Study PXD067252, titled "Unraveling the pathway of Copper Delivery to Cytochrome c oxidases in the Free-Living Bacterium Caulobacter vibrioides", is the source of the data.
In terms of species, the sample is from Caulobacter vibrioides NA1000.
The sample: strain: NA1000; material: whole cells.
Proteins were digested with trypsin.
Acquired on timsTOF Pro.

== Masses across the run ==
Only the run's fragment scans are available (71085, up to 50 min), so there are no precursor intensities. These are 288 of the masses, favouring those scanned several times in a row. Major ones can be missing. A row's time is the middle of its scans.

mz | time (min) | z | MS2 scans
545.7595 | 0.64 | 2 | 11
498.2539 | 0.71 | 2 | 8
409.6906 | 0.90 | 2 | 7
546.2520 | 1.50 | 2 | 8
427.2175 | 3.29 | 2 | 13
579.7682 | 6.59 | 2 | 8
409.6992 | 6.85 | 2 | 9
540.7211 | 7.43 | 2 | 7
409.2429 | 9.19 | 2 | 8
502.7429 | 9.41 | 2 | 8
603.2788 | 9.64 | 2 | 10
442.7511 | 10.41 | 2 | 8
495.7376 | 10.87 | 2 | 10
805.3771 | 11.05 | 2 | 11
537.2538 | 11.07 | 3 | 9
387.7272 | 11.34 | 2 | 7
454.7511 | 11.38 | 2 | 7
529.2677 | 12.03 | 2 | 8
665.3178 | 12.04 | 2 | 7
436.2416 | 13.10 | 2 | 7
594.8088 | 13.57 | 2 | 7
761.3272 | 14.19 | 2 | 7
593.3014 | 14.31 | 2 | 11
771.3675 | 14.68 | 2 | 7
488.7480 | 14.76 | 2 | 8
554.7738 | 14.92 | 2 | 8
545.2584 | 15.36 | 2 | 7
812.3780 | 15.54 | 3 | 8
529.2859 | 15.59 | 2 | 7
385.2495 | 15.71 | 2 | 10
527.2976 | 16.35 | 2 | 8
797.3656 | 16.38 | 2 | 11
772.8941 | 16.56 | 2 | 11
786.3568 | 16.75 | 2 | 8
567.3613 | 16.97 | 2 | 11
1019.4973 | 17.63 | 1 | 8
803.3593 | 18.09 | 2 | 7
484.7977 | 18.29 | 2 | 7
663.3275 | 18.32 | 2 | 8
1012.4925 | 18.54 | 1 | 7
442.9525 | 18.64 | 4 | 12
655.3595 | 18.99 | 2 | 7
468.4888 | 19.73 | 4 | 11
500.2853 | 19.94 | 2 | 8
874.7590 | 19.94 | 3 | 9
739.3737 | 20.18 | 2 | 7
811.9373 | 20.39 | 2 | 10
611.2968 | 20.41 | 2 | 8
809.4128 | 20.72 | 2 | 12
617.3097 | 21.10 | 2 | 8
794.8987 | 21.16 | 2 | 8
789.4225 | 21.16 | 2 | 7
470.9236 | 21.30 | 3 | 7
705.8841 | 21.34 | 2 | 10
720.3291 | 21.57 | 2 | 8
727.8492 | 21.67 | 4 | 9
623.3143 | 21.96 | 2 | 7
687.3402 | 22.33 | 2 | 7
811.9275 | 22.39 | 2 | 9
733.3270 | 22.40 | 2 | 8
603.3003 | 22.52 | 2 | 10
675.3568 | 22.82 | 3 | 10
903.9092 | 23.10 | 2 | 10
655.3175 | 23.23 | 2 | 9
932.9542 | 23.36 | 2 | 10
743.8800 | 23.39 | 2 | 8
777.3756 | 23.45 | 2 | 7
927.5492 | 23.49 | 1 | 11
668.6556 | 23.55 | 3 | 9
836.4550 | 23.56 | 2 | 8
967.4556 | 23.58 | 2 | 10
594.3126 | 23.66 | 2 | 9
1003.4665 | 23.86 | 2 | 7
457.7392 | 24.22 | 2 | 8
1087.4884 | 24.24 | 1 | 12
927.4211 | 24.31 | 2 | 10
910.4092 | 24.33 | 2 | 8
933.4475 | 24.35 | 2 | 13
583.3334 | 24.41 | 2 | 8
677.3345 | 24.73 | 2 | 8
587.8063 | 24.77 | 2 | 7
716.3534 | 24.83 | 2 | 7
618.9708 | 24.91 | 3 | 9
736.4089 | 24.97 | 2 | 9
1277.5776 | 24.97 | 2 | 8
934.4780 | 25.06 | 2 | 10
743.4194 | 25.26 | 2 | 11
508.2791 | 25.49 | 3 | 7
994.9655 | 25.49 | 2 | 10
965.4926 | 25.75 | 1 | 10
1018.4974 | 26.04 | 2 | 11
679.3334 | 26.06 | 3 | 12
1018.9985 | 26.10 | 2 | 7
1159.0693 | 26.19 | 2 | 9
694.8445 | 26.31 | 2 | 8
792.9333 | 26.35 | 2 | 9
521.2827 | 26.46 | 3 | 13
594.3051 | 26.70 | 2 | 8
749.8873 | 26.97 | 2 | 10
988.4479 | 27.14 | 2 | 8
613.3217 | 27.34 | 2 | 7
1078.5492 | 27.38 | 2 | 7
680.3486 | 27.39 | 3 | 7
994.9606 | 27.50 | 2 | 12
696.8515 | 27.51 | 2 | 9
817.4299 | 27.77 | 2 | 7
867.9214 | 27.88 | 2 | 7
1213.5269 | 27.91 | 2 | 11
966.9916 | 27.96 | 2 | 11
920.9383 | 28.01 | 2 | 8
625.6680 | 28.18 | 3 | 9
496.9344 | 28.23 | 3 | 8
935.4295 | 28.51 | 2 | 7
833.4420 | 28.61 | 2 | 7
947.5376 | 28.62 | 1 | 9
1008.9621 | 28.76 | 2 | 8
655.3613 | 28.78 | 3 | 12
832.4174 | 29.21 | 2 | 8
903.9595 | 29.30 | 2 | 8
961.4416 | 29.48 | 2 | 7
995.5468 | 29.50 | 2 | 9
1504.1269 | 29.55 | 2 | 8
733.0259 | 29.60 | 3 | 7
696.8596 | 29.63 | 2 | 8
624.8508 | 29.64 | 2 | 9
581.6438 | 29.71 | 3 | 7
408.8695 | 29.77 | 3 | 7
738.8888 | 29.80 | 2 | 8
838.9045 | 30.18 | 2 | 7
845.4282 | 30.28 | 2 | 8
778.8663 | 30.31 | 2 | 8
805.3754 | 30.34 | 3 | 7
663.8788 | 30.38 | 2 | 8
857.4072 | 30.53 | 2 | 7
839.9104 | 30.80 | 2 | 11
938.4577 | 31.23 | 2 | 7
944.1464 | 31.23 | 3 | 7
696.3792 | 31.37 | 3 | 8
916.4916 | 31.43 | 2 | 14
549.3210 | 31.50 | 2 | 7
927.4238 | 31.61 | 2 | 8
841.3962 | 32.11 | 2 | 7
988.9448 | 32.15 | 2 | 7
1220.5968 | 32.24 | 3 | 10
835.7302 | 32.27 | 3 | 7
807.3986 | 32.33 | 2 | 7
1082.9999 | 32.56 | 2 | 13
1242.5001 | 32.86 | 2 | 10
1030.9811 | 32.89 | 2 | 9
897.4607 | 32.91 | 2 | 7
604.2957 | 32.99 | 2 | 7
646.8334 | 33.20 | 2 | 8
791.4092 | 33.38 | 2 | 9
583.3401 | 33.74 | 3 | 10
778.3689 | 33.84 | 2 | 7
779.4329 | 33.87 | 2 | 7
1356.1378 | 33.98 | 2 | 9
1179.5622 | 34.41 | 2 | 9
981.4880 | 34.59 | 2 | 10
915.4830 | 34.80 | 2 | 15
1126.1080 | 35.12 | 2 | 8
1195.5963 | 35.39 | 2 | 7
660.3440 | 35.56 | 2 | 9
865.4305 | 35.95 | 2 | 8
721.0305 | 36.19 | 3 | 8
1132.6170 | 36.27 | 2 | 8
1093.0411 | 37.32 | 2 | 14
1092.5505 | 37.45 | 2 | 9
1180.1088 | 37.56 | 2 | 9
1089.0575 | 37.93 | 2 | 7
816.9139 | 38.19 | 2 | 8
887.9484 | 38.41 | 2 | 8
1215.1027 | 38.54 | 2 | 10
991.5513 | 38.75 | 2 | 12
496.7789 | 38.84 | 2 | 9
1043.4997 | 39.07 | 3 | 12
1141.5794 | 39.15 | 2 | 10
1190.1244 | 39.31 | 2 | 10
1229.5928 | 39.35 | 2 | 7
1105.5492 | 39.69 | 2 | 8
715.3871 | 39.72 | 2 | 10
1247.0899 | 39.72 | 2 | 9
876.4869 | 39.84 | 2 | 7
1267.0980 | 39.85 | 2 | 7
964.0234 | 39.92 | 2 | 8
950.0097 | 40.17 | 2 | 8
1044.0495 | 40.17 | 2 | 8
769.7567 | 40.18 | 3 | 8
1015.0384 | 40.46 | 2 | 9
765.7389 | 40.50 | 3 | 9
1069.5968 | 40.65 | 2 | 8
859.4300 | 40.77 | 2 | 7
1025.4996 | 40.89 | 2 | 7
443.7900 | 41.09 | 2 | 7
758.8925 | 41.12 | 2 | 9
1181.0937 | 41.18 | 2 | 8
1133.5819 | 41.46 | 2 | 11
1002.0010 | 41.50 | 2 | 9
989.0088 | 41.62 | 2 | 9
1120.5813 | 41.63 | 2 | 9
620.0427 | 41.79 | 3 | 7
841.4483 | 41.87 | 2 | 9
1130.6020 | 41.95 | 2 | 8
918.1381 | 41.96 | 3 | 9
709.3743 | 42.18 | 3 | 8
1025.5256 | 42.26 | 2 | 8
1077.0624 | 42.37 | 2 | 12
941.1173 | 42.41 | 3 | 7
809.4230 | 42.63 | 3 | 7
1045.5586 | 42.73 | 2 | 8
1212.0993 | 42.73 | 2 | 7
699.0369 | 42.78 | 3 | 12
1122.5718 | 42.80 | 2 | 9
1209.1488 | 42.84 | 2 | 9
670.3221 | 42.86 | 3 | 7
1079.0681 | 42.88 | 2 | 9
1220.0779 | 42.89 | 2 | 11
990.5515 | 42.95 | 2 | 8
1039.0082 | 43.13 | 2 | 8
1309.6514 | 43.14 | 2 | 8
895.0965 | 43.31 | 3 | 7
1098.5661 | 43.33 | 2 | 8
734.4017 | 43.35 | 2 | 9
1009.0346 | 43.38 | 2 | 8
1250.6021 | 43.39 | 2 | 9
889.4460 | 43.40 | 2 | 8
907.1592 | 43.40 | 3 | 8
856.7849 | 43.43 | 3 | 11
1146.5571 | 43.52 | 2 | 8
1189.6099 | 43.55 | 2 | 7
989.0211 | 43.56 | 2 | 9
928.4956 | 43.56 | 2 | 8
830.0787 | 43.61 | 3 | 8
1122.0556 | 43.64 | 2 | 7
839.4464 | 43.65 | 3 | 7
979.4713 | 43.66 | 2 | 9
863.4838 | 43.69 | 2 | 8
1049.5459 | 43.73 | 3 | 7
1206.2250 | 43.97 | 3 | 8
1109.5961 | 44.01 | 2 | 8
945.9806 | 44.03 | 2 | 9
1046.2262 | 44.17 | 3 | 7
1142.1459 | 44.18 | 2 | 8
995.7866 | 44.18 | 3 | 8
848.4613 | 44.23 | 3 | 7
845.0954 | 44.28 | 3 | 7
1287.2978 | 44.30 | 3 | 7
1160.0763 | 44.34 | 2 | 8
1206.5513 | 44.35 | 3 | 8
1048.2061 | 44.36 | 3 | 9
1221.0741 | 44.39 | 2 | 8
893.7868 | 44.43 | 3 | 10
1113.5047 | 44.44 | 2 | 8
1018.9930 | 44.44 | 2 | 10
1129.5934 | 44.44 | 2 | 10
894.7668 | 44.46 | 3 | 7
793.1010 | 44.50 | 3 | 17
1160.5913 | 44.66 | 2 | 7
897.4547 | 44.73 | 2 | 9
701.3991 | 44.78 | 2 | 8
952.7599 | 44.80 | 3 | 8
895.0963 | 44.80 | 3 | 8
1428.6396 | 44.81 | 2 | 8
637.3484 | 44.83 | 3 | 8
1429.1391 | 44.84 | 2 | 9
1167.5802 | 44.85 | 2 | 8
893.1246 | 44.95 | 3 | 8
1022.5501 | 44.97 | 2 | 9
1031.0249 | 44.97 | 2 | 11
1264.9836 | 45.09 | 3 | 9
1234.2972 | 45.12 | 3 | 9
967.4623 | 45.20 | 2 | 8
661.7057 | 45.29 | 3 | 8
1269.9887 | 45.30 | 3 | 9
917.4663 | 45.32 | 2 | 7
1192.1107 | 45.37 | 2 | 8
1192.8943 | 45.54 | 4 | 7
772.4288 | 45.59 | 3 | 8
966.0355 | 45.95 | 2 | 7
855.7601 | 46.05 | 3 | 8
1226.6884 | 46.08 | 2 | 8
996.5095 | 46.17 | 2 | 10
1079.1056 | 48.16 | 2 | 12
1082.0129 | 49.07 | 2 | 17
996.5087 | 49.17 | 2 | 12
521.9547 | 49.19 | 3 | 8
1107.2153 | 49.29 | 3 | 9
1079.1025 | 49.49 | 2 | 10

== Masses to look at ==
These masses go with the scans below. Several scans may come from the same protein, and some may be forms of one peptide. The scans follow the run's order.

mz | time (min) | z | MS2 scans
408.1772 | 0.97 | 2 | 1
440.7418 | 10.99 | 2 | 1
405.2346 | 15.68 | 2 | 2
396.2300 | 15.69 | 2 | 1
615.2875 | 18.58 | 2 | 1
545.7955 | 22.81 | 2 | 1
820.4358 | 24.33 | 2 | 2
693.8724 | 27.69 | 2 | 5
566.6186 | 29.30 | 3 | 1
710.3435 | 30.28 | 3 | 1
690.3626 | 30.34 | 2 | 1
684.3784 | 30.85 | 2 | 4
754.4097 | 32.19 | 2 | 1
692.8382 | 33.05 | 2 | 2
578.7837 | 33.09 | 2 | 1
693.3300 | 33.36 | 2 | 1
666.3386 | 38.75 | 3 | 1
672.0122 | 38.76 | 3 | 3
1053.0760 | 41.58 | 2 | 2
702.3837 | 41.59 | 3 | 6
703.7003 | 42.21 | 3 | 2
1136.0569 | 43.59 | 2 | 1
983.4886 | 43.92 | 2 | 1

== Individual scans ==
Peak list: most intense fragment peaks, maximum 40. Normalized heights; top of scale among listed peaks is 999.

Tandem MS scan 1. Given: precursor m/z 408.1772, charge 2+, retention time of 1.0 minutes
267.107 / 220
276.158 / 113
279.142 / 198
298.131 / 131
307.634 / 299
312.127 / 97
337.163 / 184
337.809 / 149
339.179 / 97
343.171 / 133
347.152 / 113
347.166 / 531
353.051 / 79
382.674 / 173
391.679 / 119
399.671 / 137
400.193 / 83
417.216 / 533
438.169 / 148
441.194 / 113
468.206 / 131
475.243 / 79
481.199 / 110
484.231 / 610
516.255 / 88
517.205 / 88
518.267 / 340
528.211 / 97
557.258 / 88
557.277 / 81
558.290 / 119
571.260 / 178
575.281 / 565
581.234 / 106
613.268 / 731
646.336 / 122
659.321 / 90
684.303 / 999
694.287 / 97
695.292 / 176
Fragment annotation: [(347.17, "y3"), (484.23, "y4"), (613.27, "y5"), (684.30, "y6"), (298.13, "y5-H2O^2"), (399.67, "precursor-NH3^2")]
Putative peptide: MAEHGDR
Probability: 98%
Source protein: Cytochrome P450 (CCNA_02579, A0A0H3CA52)

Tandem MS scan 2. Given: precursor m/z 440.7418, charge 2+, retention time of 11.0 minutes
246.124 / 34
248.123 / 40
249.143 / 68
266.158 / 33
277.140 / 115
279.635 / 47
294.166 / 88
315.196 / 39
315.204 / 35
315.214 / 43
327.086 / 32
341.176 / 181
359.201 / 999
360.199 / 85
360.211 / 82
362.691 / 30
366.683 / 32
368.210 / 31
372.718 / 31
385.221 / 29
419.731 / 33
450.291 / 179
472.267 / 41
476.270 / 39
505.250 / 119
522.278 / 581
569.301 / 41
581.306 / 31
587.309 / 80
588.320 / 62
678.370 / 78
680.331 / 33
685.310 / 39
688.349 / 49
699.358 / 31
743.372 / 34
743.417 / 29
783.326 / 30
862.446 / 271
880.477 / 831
Fragment annotation: [(359.20, "y3"), (587.31, "y5"), (743.42, "y6"), (294.17, "b2"), (522.28, "b4"), (569.30, "y5-H2O"), (277.14, "b2-NH3"), (505.25, "b4-NH3"), (688.35, "b6-H2O"), (880.48, "precursor"), (385.22, "RLD internal")]
Putative peptide: HRLDPSR
Probability: 45%
Source protein: Phosphate acyltransferase (plsX, Q9A8I5), if the peptide is right

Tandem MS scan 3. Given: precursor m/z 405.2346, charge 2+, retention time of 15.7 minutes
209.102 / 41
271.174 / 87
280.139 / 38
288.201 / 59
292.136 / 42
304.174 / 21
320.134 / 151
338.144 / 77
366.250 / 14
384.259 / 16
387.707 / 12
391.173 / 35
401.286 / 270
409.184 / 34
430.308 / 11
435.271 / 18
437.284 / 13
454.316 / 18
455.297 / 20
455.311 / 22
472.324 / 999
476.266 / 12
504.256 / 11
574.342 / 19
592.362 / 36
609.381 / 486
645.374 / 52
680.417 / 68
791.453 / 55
Fragment annotation: [(288.20, "y2"), (401.29, "y3"), (472.32, "y4"), (609.38, "y5"), (680.42, "y6"), (338.14, "b3"), (409.18, "b4"), (271.17, "y2-NH3"), (384.26, "y3-NH3"), (455.30, "y4-NH3"), (592.36, "y5-NH3"), (320.13, "b3-H2O"), (391.17, "b4-H2O"), (504.26, "b5-H2O"), (209.10, "AH internal"), (280.14, "AHA internal"), (435.27, "HAIL internal")]
Putative peptide: EAHAILR
Probability: 95%
Source protein: Phosphate acyltransferase (plsX, Q9A8I5)

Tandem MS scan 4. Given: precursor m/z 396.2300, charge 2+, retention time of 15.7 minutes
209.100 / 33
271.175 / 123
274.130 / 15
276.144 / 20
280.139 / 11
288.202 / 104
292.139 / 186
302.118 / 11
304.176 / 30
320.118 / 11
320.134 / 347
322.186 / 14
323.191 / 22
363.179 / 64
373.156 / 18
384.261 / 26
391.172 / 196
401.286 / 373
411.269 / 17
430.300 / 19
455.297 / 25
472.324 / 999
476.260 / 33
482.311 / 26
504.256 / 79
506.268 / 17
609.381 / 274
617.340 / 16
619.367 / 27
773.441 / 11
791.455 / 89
Relative to scan 3, this peptide measures about 18.01 Da lighter. Shared peaks include that scan's y2, y3, y4 and y5. Moved by the same mass: scan 3's b3 to 320.13, b4 to 391.17.
Fragment annotation: [(288.20, "y2"), (401.29, "y3"), (472.32, "y4"), (609.38, "y5"), (320.13, "b3"), (391.17, "b4"), (504.26, "b5"), (617.34, "b6"), (271.18, "y2-NH3"), (384.26, "y3-NH3"), (455.30, "y4-NH3"), (292.14, "a3"), (363.18, "a4"), (476.26, "a5"), (791.46, "precursor"), (280.14, "AHA internal"), (322.19, "HAI internal")]
Putative peptide: [Glu->pyro-Glu]-EAHAILR
Probability: 70%
Source protein: Phosphate acyltransferase (plsX, Q9A8I5), if the peptide is right

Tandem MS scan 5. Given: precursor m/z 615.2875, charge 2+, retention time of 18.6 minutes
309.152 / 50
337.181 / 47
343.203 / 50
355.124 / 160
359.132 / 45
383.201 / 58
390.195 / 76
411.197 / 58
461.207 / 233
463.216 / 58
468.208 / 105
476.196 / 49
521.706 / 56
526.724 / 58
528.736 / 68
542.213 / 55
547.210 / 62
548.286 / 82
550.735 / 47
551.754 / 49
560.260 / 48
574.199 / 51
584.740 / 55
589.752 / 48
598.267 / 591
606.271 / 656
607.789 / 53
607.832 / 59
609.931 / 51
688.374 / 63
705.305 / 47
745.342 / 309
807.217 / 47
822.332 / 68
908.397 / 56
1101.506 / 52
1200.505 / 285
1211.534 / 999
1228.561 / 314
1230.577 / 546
Fragment annotation: [(461.21, "y4"), (598.27, "y5"), (745.34, "y6"), (1101.51, "y9"), (355.12, "b3-NH3"), (468.21, "b4-NH3"), (606.27, "precursor-H2O^2")]
Putative peptide: QNELFHNGDR
Probability: 90%
Source protein: Cytochrome P450 (CCNA_02579, A0A0H3CA52)

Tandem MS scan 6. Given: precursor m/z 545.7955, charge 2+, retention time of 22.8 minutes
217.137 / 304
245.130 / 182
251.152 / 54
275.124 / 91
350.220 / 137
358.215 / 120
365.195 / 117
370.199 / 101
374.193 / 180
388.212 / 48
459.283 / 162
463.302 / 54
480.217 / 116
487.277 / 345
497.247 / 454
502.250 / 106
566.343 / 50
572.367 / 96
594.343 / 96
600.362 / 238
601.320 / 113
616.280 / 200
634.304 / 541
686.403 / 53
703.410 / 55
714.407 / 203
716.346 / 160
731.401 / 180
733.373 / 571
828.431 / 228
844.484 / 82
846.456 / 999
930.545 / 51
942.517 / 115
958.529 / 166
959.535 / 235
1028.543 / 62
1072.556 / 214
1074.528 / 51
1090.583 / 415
Fragment annotation: [(497.25, "y4"), (634.30, "y5"), (733.37, "y6"), (846.46, "y7"), (959.54, "y8"), (245.13, "b2"), (358.22, "b3"), (594.34, "b5"), (731.40, "b6"), (844.48, "b7"), (958.53, "b8"), (480.22, "y4-NH3"), (716.35, "y6-NH3"), (942.52, "y8-NH3"), (217.14, "a2"), (566.34, "a5"), (703.41, "a6"), (1090.58, "precursor"), (251.15, "HL internal"), (275.12, "HH internal"), (350.22, "IVH internal"), (365.20, "HLN internal"), (374.19, "VHH internal"), (463.30, "IIVH internal"), (487.28, "IVHH internal"), (502.25, "HHLN internal")]
Putative peptide: MIIVHHLNN
Probability: 99%
Source protein: glutathione transferase (CCNA_02936, A0A0H3CAC6)

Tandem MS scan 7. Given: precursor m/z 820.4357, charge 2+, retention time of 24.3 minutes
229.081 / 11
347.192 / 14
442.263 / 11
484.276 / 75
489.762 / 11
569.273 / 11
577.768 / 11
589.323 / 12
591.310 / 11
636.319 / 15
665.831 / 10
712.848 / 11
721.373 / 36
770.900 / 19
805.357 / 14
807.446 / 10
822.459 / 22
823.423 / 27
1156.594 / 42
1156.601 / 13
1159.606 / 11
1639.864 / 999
Fragment annotation: [(347.19, "y3"), (589.32, "y5"), (1156.59, "y10"), (636.32, "y11^2"), (721.37, "y13^2"), (770.90, "y14^2"), (484.28, "b5"), (442.26, "y4-H2O"), (712.85, "y13-NH3^2"), (1639.86, "precursor")]
Putative peptide: VVIGDGPQREELAEK
Probability: 90%
Source protein: GT1-family glycosyltransferase (CCNA_03455, A0A0H3CEZ7)

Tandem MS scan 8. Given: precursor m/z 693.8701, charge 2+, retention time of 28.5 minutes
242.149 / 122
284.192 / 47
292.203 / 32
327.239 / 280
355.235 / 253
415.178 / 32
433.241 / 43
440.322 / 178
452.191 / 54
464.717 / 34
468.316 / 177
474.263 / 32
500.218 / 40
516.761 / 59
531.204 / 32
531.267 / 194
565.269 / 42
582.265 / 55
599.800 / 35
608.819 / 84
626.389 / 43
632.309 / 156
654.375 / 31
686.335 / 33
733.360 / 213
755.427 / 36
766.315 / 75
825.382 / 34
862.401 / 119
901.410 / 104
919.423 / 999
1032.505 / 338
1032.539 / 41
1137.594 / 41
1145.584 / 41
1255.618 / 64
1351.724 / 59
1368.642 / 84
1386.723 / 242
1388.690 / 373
Fragment annotation: [(531.27, "y5"), (632.31, "y6"), (733.36, "y7"), (862.40, "y8"), (919.42, "y9"), (1032.51, "y10"), (516.76, "y10^2"), (1145.58, "y11"), (608.82, "y12^2"), (242.15, "b3"), (355.24, "b4"), (468.32, "b5"), (654.38, "b7"), (755.43, "b8"), (901.41, "y9-H2O"), (599.80, "y12-H2O^2"), (1255.62, "y13-H2O"), (327.24, "a4"), (440.32, "a5"), (626.39, "a7"), (1386.72, "precursor")]
Putative peptide: LGALIGETTGGNQR
Probability: 99%
Source protein: Peptidase family S41 protein (CCNA_00686, A0A0H3C4D5)

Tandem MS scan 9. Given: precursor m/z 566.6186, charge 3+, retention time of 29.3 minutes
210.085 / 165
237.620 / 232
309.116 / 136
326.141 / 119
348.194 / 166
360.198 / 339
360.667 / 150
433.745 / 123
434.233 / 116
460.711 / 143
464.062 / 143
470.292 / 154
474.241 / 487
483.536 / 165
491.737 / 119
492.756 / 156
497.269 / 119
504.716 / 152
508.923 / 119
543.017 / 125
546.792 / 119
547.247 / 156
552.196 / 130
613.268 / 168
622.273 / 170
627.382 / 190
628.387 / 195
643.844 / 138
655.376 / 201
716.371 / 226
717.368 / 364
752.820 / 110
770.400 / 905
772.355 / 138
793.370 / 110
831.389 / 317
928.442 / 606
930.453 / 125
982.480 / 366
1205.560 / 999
Fragment annotation: [(360.20, "y4"), (474.24, "y5"), (237.62, "y5^2"), (716.37, "y7"), (831.39, "y8"), (928.44, "y9"), (655.38, "b6"), (770.40, "b7"), (434.23, "b8^2"), (982.48, "b9"), (491.74, "b9^2"), (627.38, "a6"), (470.29, "KIDL internal")]
Putative peptide: GQKIDLDPDIENGAGR
Probability: 90%
Source protein: Uncharacterized protein (CCNA_01480, A0A0H3C815)

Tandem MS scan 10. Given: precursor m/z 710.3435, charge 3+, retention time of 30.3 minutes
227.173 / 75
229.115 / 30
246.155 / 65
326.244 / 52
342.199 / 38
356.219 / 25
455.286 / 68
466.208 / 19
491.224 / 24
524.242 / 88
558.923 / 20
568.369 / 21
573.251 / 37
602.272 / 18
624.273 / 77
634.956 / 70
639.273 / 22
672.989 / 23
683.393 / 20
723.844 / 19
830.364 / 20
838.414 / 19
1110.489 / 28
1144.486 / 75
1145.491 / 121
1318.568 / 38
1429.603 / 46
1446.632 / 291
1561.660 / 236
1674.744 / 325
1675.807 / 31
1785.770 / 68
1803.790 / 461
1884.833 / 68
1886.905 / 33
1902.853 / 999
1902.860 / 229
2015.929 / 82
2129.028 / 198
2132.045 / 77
Fragment annotation: [(246.16, "y2"), (524.24, "y4"), (639.27, "y5"), (491.22, "y8^2"), (1110.49, "y9"), (624.27, "y10^2"), (1318.57, "y11"), (1446.63, "y13"), (1561.66, "y14"), (1674.74, "y15"), (1803.79, "y16"), (1902.86, "y17"), (634.96, "y17^3"), (2015.93, "y18"), (227.17, "b2"), (326.24, "b3"), (455.29, "b4"), (568.37, "b5"), (683.39, "b6"), (1429.60, "y13-NH3"), (1785.77, "y16-H2O"), (1884.83, "y17-H2O"), (2129.03, "precursor"), (342.20, "IVE internal")]
Putative peptide: LIVELDGAAHEGREDYDAR
Probability: 99%
Source protein: Very-short-patch-repair endonuclease (CCNA_00426, A0A0H3C4M6)

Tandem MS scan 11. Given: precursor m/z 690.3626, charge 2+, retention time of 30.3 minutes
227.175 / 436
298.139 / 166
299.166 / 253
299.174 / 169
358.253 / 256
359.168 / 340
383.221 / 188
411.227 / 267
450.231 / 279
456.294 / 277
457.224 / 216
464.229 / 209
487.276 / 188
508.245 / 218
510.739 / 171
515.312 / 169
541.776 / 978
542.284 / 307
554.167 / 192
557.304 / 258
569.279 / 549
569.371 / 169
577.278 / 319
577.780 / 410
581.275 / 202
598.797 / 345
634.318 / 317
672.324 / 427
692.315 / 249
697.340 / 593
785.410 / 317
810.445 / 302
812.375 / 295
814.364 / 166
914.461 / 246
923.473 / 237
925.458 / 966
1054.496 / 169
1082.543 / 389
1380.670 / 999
Relative to scan 10, this peptide measures about 749.30 Da lighter. Recurring here: scan 10's b2. Shifted by that mass: that scan's y11 to 569.28 (y5 here), y13 to 697.34 (y7 here), y14 to 812.38 (y8 here), y15 to 925.46 (y9 here), y16 to 1054.50 (y10 here).
Fragment annotation: [(569.28, "y5"), (697.34, "y7"), (812.38, "y8"), (925.46, "y9"), (1054.50, "y10"), (577.28, "y11^2"), (227.18, "b2"), (577.78, "y11^2+i")]
Putative peptide: LIVELDGAAHEGR
Probability: 90%
Source protein: Very-short-patch-repair endonuclease (CCNA_00426, A0A0H3C4M6)

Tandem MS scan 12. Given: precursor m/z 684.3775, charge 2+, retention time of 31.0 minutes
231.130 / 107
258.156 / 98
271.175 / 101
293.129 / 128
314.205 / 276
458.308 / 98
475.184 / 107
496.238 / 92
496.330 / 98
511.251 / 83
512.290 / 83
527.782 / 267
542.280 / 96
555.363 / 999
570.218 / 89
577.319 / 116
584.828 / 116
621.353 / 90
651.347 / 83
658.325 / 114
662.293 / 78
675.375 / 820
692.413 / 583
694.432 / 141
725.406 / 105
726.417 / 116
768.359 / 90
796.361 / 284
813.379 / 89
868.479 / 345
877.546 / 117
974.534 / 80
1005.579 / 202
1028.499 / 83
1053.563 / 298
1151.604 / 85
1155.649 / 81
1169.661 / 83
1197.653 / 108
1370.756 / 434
Fragment annotation: [(458.31, "y4"), (555.36, "y5"), (692.41, "y6"), (1005.58, "y9"), (584.83, "y10^2"), (813.38, "b7"), (271.18, "y2-NH3"), (1151.60, "y10-NH3"), (475.18, "b4-NH3"), (658.33, "b6-H2O"), (796.36, "b7-NH3"), (675.38, "precursor-H2O^2")]
Putative peptide: QAYEALHPGLLR
Probability: 90%
Source protein: Peptidase family S41 protein (CCNA_00686, A0A0H3C4D5)

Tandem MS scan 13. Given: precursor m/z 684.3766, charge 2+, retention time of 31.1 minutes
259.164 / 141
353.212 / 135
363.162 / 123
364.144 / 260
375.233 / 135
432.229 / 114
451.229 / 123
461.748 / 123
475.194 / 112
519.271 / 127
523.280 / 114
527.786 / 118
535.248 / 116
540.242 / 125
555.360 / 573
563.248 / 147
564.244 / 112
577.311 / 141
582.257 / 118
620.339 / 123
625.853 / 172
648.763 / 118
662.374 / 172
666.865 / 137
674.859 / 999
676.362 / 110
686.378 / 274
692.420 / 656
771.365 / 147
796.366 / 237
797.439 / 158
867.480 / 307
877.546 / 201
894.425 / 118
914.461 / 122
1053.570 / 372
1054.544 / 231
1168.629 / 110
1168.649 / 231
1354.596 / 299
Fragment annotation: [(555.36, "y5"), (692.42, "y6"), (1168.65, "y10"), (620.34, "y11^2"), (363.16, "b3"), (563.25, "b5"), (796.37, "b7-NH3"), (535.25, "a5"), (451.23, "EALH internal")]
Putative peptide: QAYEALHPGLLR
Probability: 99%
Source protein: Peptidase family S41 protein (CCNA_00686, A0A0H3C4D5)

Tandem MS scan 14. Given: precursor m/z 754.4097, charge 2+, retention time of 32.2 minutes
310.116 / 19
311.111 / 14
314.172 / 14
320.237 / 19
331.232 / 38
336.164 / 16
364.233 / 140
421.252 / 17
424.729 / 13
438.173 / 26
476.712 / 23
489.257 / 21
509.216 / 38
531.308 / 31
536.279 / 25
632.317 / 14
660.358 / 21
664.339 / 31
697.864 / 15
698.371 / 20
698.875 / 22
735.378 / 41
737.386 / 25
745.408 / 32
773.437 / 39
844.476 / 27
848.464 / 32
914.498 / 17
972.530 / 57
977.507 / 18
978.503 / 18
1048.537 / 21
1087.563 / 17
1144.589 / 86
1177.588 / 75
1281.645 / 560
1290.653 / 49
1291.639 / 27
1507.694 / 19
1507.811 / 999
Fragment annotation: [(331.23, "y3"), (531.31, "y5"), (660.36, "y6"), (773.44, "y7"), (844.48, "y8"), (972.53, "y10"), (1087.56, "y11"), (1144.59, "y12"), (1281.65, "y13"), (697.86, "y14^2"), (364.23, "b3"), (421.25, "b4"), (536.28, "b5"), (664.34, "b7"), (735.38, "b8"), (848.46, "b9"), (424.73, "b9^2"), (977.51, "b10"), (489.26, "b10^2"), (1048.54, "b11"), (1177.59, "b12"), (1290.65, "b13"), (632.32, "y13-H2O^2"), (745.41, "precursor-H2O^2"), (1507.81, "precursor"), (310.12, "HGD internal"), (314.17, "AIE internal"), (698.37, "y14^2+i"), (698.88, "y14^2+2i"), (978.50, "b10+i")]
Putative peptide: LLHGDGAAIEAELAK
Probability: 99%
Source protein: Phosphate acyltransferase (plsX, Q9A8I5)

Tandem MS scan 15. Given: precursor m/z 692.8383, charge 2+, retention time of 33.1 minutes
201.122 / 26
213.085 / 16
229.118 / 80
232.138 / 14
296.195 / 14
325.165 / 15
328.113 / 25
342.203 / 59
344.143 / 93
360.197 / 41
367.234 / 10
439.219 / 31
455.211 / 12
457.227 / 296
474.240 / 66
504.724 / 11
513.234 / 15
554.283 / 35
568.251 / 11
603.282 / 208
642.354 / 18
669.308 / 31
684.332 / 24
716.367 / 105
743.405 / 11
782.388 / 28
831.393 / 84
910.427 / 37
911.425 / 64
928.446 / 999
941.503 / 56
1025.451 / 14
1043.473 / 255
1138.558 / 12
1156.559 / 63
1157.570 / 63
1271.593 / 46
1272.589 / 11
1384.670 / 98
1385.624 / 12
Compared with scan 9, the neutral mass is about 313.17 Da lighter. Recurring here: scan 9's y4, y5, y7, y8 and y9. Moved by the same mass: that scan's b6 to 342.20 (b3 here), b7 to 457.23 (b4 here), b9 to 669.31 (b6 here).
Fragment annotation: [(232.14, "y2"), (360.20, "y4"), (474.24, "y5"), (603.28, "y6"), (716.37, "y7"), (831.39, "y8"), (928.45, "y9"), (1043.47, "y10"), (1156.56, "y11"), (1271.59, "y12"), (229.12, "b2"), (342.20, "b3"), (457.23, "b4"), (554.28, "b5"), (669.31, "b6"), (782.39, "b7"), (911.43, "b8"), (910.43, "y9-H2O"), (1025.45, "y10-H2O"), (513.23, "y10-H2O^2"), (1138.56, "y11-H2O"), (439.22, "b4-H2O"), (201.12, "a2"), (684.33, "precursor-NH3^2"), (1384.67, "precursor"), (213.09, "DP internal"), (328.11, "DPD internal"), (344.14, "DLD internal"), (455.21, "PDIE internal"), (1272.59, "y12+i")]
Putative peptide: IDLDPDIENGAGR
Probability: 99%
Source protein: Uncharacterized protein (CCNA_01480, A0A0H3C815)
Further peaks fit a co-eluting peptide: LLSEPTTPADLAR, charge 2, m/z 692.38; its peaks: y6 642.35, y7 743.41, y9 941.50, y11 1157.57

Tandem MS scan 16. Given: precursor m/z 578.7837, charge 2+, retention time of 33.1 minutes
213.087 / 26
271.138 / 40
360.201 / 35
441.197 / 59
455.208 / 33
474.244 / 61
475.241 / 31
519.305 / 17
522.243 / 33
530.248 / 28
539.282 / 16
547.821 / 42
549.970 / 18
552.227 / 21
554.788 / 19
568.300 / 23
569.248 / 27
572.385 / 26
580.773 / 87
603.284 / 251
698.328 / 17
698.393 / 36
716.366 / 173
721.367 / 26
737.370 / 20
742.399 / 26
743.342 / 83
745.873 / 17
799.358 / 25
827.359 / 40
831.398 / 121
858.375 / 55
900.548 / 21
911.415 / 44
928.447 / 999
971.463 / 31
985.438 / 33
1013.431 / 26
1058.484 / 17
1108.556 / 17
Compared with scan 15, this peptide measures about 228.11 Da lighter. The peaks in common include that scan's y4, y5, y6, y7, y8 and y9. Shifted by that mass: scan 15's b6 to 441.20 (b4 here).
Fragment annotation: [(360.20, "y4"), (474.24, "y5"), (603.28, "y6"), (716.37, "y7"), (831.40, "y8"), (928.45, "y9"), (522.24, "y10^2"), (441.20, "b4"), (911.42, "y9-NH3"), (213.09, "DP internal")]
Putative peptide: LDPDIENGAGR
Probability: 99%
Source protein: Uncharacterized protein (CCNA_01480, A0A0H3C815)

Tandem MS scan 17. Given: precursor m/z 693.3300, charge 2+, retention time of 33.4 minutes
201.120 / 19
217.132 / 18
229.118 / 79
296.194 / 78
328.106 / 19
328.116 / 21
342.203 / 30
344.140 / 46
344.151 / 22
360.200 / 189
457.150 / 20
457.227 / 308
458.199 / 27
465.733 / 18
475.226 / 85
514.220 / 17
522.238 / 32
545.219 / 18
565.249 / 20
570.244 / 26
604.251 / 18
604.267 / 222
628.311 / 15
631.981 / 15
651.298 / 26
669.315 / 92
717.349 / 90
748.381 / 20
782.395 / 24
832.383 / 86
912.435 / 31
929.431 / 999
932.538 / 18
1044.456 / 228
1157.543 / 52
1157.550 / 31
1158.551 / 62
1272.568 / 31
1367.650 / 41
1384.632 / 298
Compared with scan 15, the neutral mass is about 0.98 Da heavier. Shared peaks include that scan's b2, b3, b4, b6, b7 and y4. Shifted by that mass: that scan's y5 to 475.23, y6 to 604.27, y7 to 717.35, y8 to 832.38, y9 to 929.43.
Fragment annotation: [(360.20, "y4"), (475.23, "y5"), (604.27, "y6"), (717.35, "y7"), (832.38, "y8"), (929.43, "y9"), (1044.46, "y10"), (1157.54, "y11"), (1272.57, "y12"), (229.12, "b2"), (342.20, "b3"), (457.23, "b4"), (669.32, "b6"), (782.40, "b7"), (458.20, "y5-NH3"), (514.22, "y10-NH3^2"), (651.30, "b6-H2O"), (201.12, "a2"), (328.12, "DPD internal"), (570.24, "PDIEN[Deamidated] internal"), (1158.55, "y11+i")]
Putative peptide: IDLDPDIEN[Deamidated]GAGR
Probability: 99%
Source protein: Uncharacterized protein (CCNA_01480, A0A0H3C815)

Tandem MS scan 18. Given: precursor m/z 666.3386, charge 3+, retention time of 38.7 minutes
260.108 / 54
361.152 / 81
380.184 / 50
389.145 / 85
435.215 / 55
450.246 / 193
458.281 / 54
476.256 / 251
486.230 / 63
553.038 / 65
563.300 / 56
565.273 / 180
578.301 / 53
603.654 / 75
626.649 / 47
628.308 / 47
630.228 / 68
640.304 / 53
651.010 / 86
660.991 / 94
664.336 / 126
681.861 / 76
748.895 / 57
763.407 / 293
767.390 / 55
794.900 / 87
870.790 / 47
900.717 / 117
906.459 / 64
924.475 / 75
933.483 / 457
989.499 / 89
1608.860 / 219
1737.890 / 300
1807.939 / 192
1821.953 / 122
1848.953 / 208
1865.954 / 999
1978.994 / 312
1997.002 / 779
Fragment annotation: -
Putative peptide: unassigned

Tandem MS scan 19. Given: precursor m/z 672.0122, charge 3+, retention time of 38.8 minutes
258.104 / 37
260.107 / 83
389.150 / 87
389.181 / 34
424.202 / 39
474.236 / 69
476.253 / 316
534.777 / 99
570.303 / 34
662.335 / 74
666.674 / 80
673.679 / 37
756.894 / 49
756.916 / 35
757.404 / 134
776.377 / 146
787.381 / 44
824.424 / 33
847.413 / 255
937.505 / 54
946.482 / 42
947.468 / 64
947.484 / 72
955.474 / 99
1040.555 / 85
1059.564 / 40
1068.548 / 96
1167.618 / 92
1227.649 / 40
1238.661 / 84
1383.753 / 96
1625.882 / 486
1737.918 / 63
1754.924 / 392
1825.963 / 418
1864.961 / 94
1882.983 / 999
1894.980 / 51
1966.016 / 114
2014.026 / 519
Fragment annotation: [(476.25, "y4"), (662.34, "y5"), (776.38, "y6"), (847.41, "y7"), (946.48, "y8"), (1059.56, "y9"), (1227.65, "y11"), (1383.75, "y12"), (756.89, "y13^2"), (1625.88, "y14"), (1754.92, "y15"), (1825.96, "y16"), (1882.98, "y17"), (260.11, "b3"), (389.15, "b4"), (787.38, "b7"), (955.47, "b9"), (1068.55, "b10"), (534.78, "b10^2"), (1167.62, "b11"), (1238.66, "b12"), (1864.96, "y17-H2O"), (1040.56, "a10"), (2014.03, "precursor")]
Putative peptide: MGAELERPAIVANWPTMK
Probability: 99%
Source protein: Phosphate acyltransferase (plsX, Q9A8I5)

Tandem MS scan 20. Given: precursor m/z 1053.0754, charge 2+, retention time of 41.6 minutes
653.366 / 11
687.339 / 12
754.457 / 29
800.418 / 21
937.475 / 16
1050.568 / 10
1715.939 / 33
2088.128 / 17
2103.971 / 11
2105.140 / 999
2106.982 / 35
Fragment annotation: [(754.46, "y8"), (653.37, "y13^2"), (1715.94, "y17"), (687.34, "b6"), (800.42, "b7"), (937.48, "b8"), (1050.57, "b9"), (2105.14, "precursor")]
Putative peptide: LFEPEAIHIATEGPIGLAAR
Probability: 90%
Source protein: GT1-family glycosyltransferase (CCNA_03455, A0A0H3CEZ7)

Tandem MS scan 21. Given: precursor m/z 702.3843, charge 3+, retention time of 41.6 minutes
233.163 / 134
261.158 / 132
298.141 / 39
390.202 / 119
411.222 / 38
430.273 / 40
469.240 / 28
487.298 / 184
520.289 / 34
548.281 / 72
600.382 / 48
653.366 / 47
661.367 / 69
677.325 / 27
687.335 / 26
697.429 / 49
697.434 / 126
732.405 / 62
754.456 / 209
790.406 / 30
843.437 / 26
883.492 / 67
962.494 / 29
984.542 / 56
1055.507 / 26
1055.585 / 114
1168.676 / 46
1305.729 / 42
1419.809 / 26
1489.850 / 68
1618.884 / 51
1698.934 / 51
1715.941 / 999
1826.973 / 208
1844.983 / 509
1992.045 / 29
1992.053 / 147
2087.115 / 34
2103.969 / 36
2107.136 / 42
The same neutral mass as scan 20, in a different charge state and at about the same time. Shared peaks include that scan's b6, y8, y13^2 and y17.
Fragment annotation: [(430.27, "y4"), (487.30, "y5"), (600.38, "y6"), (697.43, "y7"), (754.46, "y8"), (883.49, "y9"), (984.54, "y10"), (1055.59, "y11"), (1168.68, "y12"), (1305.73, "y13"), (653.37, "y13^2"), (1489.85, "y15"), (1618.88, "y16"), (1715.94, "y17"), (1844.98, "y18"), (1992.05, "y19"), (261.16, "b2"), (390.20, "b3"), (687.34, "b6"), (469.24, "b8^2"), (1698.93, "y17-NH3"), (1826.97, "y18-H2O"), (233.16, "a2"), (298.14, "PEA internal"), (411.22, "PEAI internal"), (548.28, "PEAIH internal"), (661.37, "PEAIHI internal")]
Putative peptide: LFEPEAIHIATEGPIGLAAR
Probability: 99%
Source protein: GT1-family glycosyltransferase (CCNA_03455, A0A0H3CEZ7)

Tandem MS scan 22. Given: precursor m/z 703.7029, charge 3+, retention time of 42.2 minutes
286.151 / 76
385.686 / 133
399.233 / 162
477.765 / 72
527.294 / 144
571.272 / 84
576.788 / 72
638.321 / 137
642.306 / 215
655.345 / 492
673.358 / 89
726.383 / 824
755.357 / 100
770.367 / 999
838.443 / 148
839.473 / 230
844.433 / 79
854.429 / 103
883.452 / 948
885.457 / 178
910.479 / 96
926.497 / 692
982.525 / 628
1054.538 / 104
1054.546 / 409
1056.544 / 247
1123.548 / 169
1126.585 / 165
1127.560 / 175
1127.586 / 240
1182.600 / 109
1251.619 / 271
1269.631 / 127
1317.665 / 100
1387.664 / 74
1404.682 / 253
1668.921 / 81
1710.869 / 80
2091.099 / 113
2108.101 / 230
Fragment annotation: -
Putative peptide: unassigned

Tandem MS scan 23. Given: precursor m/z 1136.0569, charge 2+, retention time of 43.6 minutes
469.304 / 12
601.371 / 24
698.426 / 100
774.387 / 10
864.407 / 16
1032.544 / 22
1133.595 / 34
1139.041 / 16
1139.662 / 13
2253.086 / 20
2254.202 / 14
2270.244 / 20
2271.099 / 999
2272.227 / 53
Fragment annotation: [(601.37, "y5"), (698.43, "y6"), (864.41, "b6"), (2271.10, "precursor")]
Putative peptide: YTYWLHYAEGSAMPPLLMK
Probability: 60%
Source protein: glutathione transferase (CCNA_02936, A0A0H3CAC6), if the peptide is right

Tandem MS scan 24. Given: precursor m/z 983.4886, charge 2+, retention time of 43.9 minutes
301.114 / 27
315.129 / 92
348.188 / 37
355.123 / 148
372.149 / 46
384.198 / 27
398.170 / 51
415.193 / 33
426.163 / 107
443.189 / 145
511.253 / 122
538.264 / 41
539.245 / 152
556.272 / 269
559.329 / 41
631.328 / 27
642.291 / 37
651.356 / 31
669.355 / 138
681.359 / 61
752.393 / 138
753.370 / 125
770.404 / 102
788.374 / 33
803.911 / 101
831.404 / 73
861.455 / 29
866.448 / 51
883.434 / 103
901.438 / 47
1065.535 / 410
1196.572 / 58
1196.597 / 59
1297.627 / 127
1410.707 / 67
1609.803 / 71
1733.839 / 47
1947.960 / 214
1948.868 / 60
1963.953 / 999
Fragment annotation: [(348.19, "y3"), (511.25, "y4"), (681.36, "y6"), (1065.54, "y9"), (1196.57, "y10"), (1297.63, "y11"), (1410.71, "y12"), (301.11, "b3"), (372.15, "b4"), (443.19, "b5"), (556.27, "b6"), (669.36, "b7"), (770.40, "b8"), (901.44, "b9"), (355.12, "b4-NH3"), (426.16, "b5-NH3"), (538.26, "b6-H2O"), (539.25, "b6-NH3"), (752.39, "b8-H2O"), (753.37, "b8-NH3"), (883.43, "b9-H2O"), (415.19, "a5"), (315.13, "GDAA internal")]
Putative peptide: QGDAAILTMPTWGLYNSK
Probability: 99%
Source protein: Peptidase family S41 protein (CCNA_00686, A0A0H3C4D5)

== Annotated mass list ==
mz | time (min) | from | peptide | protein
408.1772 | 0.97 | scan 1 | MAEHGDR | Cytochrome P450 (A0A0H3CA52)
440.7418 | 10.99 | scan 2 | HRLDPSR (only a guess) | plsX, if the peptide is right
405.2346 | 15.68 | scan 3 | EAHAILR | plsX
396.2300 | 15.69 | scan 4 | [Glu->pyro-Glu]-EAHAILR (uncertain) | plsX, if the peptide is right
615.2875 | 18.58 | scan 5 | QNELFHNGDR | Cytochrome P450 (A0A0H3CA52)
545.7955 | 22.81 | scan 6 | MIIVHHLNN | glutathione transferase (A0A0H3CAC6)
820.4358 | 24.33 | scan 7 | VVIGDGPQREELAEK | GT1-family glycosyltransferase (A0A0H3CEZ7)
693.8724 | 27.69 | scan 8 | LGALIGETTGGNQR | Peptidase family S41 protein (A0A0H3C4D5)
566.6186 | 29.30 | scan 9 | GQKIDLDPDIENGAGR | Uncharacterized protein (A0A0H3C815)
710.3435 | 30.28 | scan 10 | LIVELDGAAHEGREDYDAR | Very-short-patch-repair endonuclease (A0A0H3C4M6)
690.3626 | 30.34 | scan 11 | LIVELDGAAHEGR | Very-short-patch-repair endonuclease (A0A0H3C4M6)
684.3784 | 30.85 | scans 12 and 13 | QAYEALHPGLLR | Peptidase family S41 protein (A0A0H3C4D5)
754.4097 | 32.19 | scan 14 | LLHGDGAAIEAELAK | plsX
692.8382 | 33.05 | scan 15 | IDLDPDIENGAGR | Uncharacterized protein (A0A0H3C815)
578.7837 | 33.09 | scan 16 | LDPDIENGAGR | Uncharacterized protein (A0A0H3C815)
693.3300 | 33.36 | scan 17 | IDLDPDIEN[Deamidated]GAGR | Uncharacterized protein (A0A0H3C815)
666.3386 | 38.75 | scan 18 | no label | -
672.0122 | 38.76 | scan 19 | MGAELERPAIVANWPTMK | plsX
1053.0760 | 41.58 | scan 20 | LFEPEAIHIATEGPIGLAAR | GT1-family glycosyltransferase (A0A0H3CEZ7)
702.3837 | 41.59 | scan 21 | LFEPEAIHIATEGPIGLAAR | GT1-family glycosyltransferase (A0A0H3CEZ7)
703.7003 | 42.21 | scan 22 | no label | -
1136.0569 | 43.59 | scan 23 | YTYWLHYAEGSAMPPLLMK (uncertain) | glutathione transferase (A0A0H3CAC6), if the peptide is right
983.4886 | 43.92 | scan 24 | QGDAAILTMPTWGLYNSK | Peptidase family S41 protein (A0A0H3C4D5)

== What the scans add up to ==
- Scans 1 and 5: 2 peptides of Cytochrome P450 (CCNA_02579, A0A0H3CA52). These scans cover residues 62-71 and 140-146 of its 424 residues.
- Scans 3, 14 and 19: 3 peptides of Phosphate acyltransferase (plsX, Q9A8I5). These scans cover residues 38-52, 121-138 and 197-203 of its 360 residues. Scans 2 and 4 may belong here too.
- Scans 7, 20 and 21: 2 peptides of GT1-family glycosyltransferase (CCNA_03455, A0A0H3CEZ7). These scans cover residues 70-89 and 211-225 of its 363 residues.
- Scans 8, 12, 13 and 24: 3 peptides of Peptidase family S41 protein (CCNA_00686, A0A0H3C4D5). These scans cover residues 39-50, 245-262 and 401-414 of its 477 residues.
- Scans 9, 15, 16 and 17: 3 peptides of Uncharacterized protein (CCNA_01480, A0A0H3C815). These scans cover residues 118-133 of its 135 residues.
- Scans 10 and 11: 2 peptides of Very-short-patch-repair endonuclease (CCNA_00426, A0A0H3C4M6). These scans cover residues 55-73 of its 114 residues.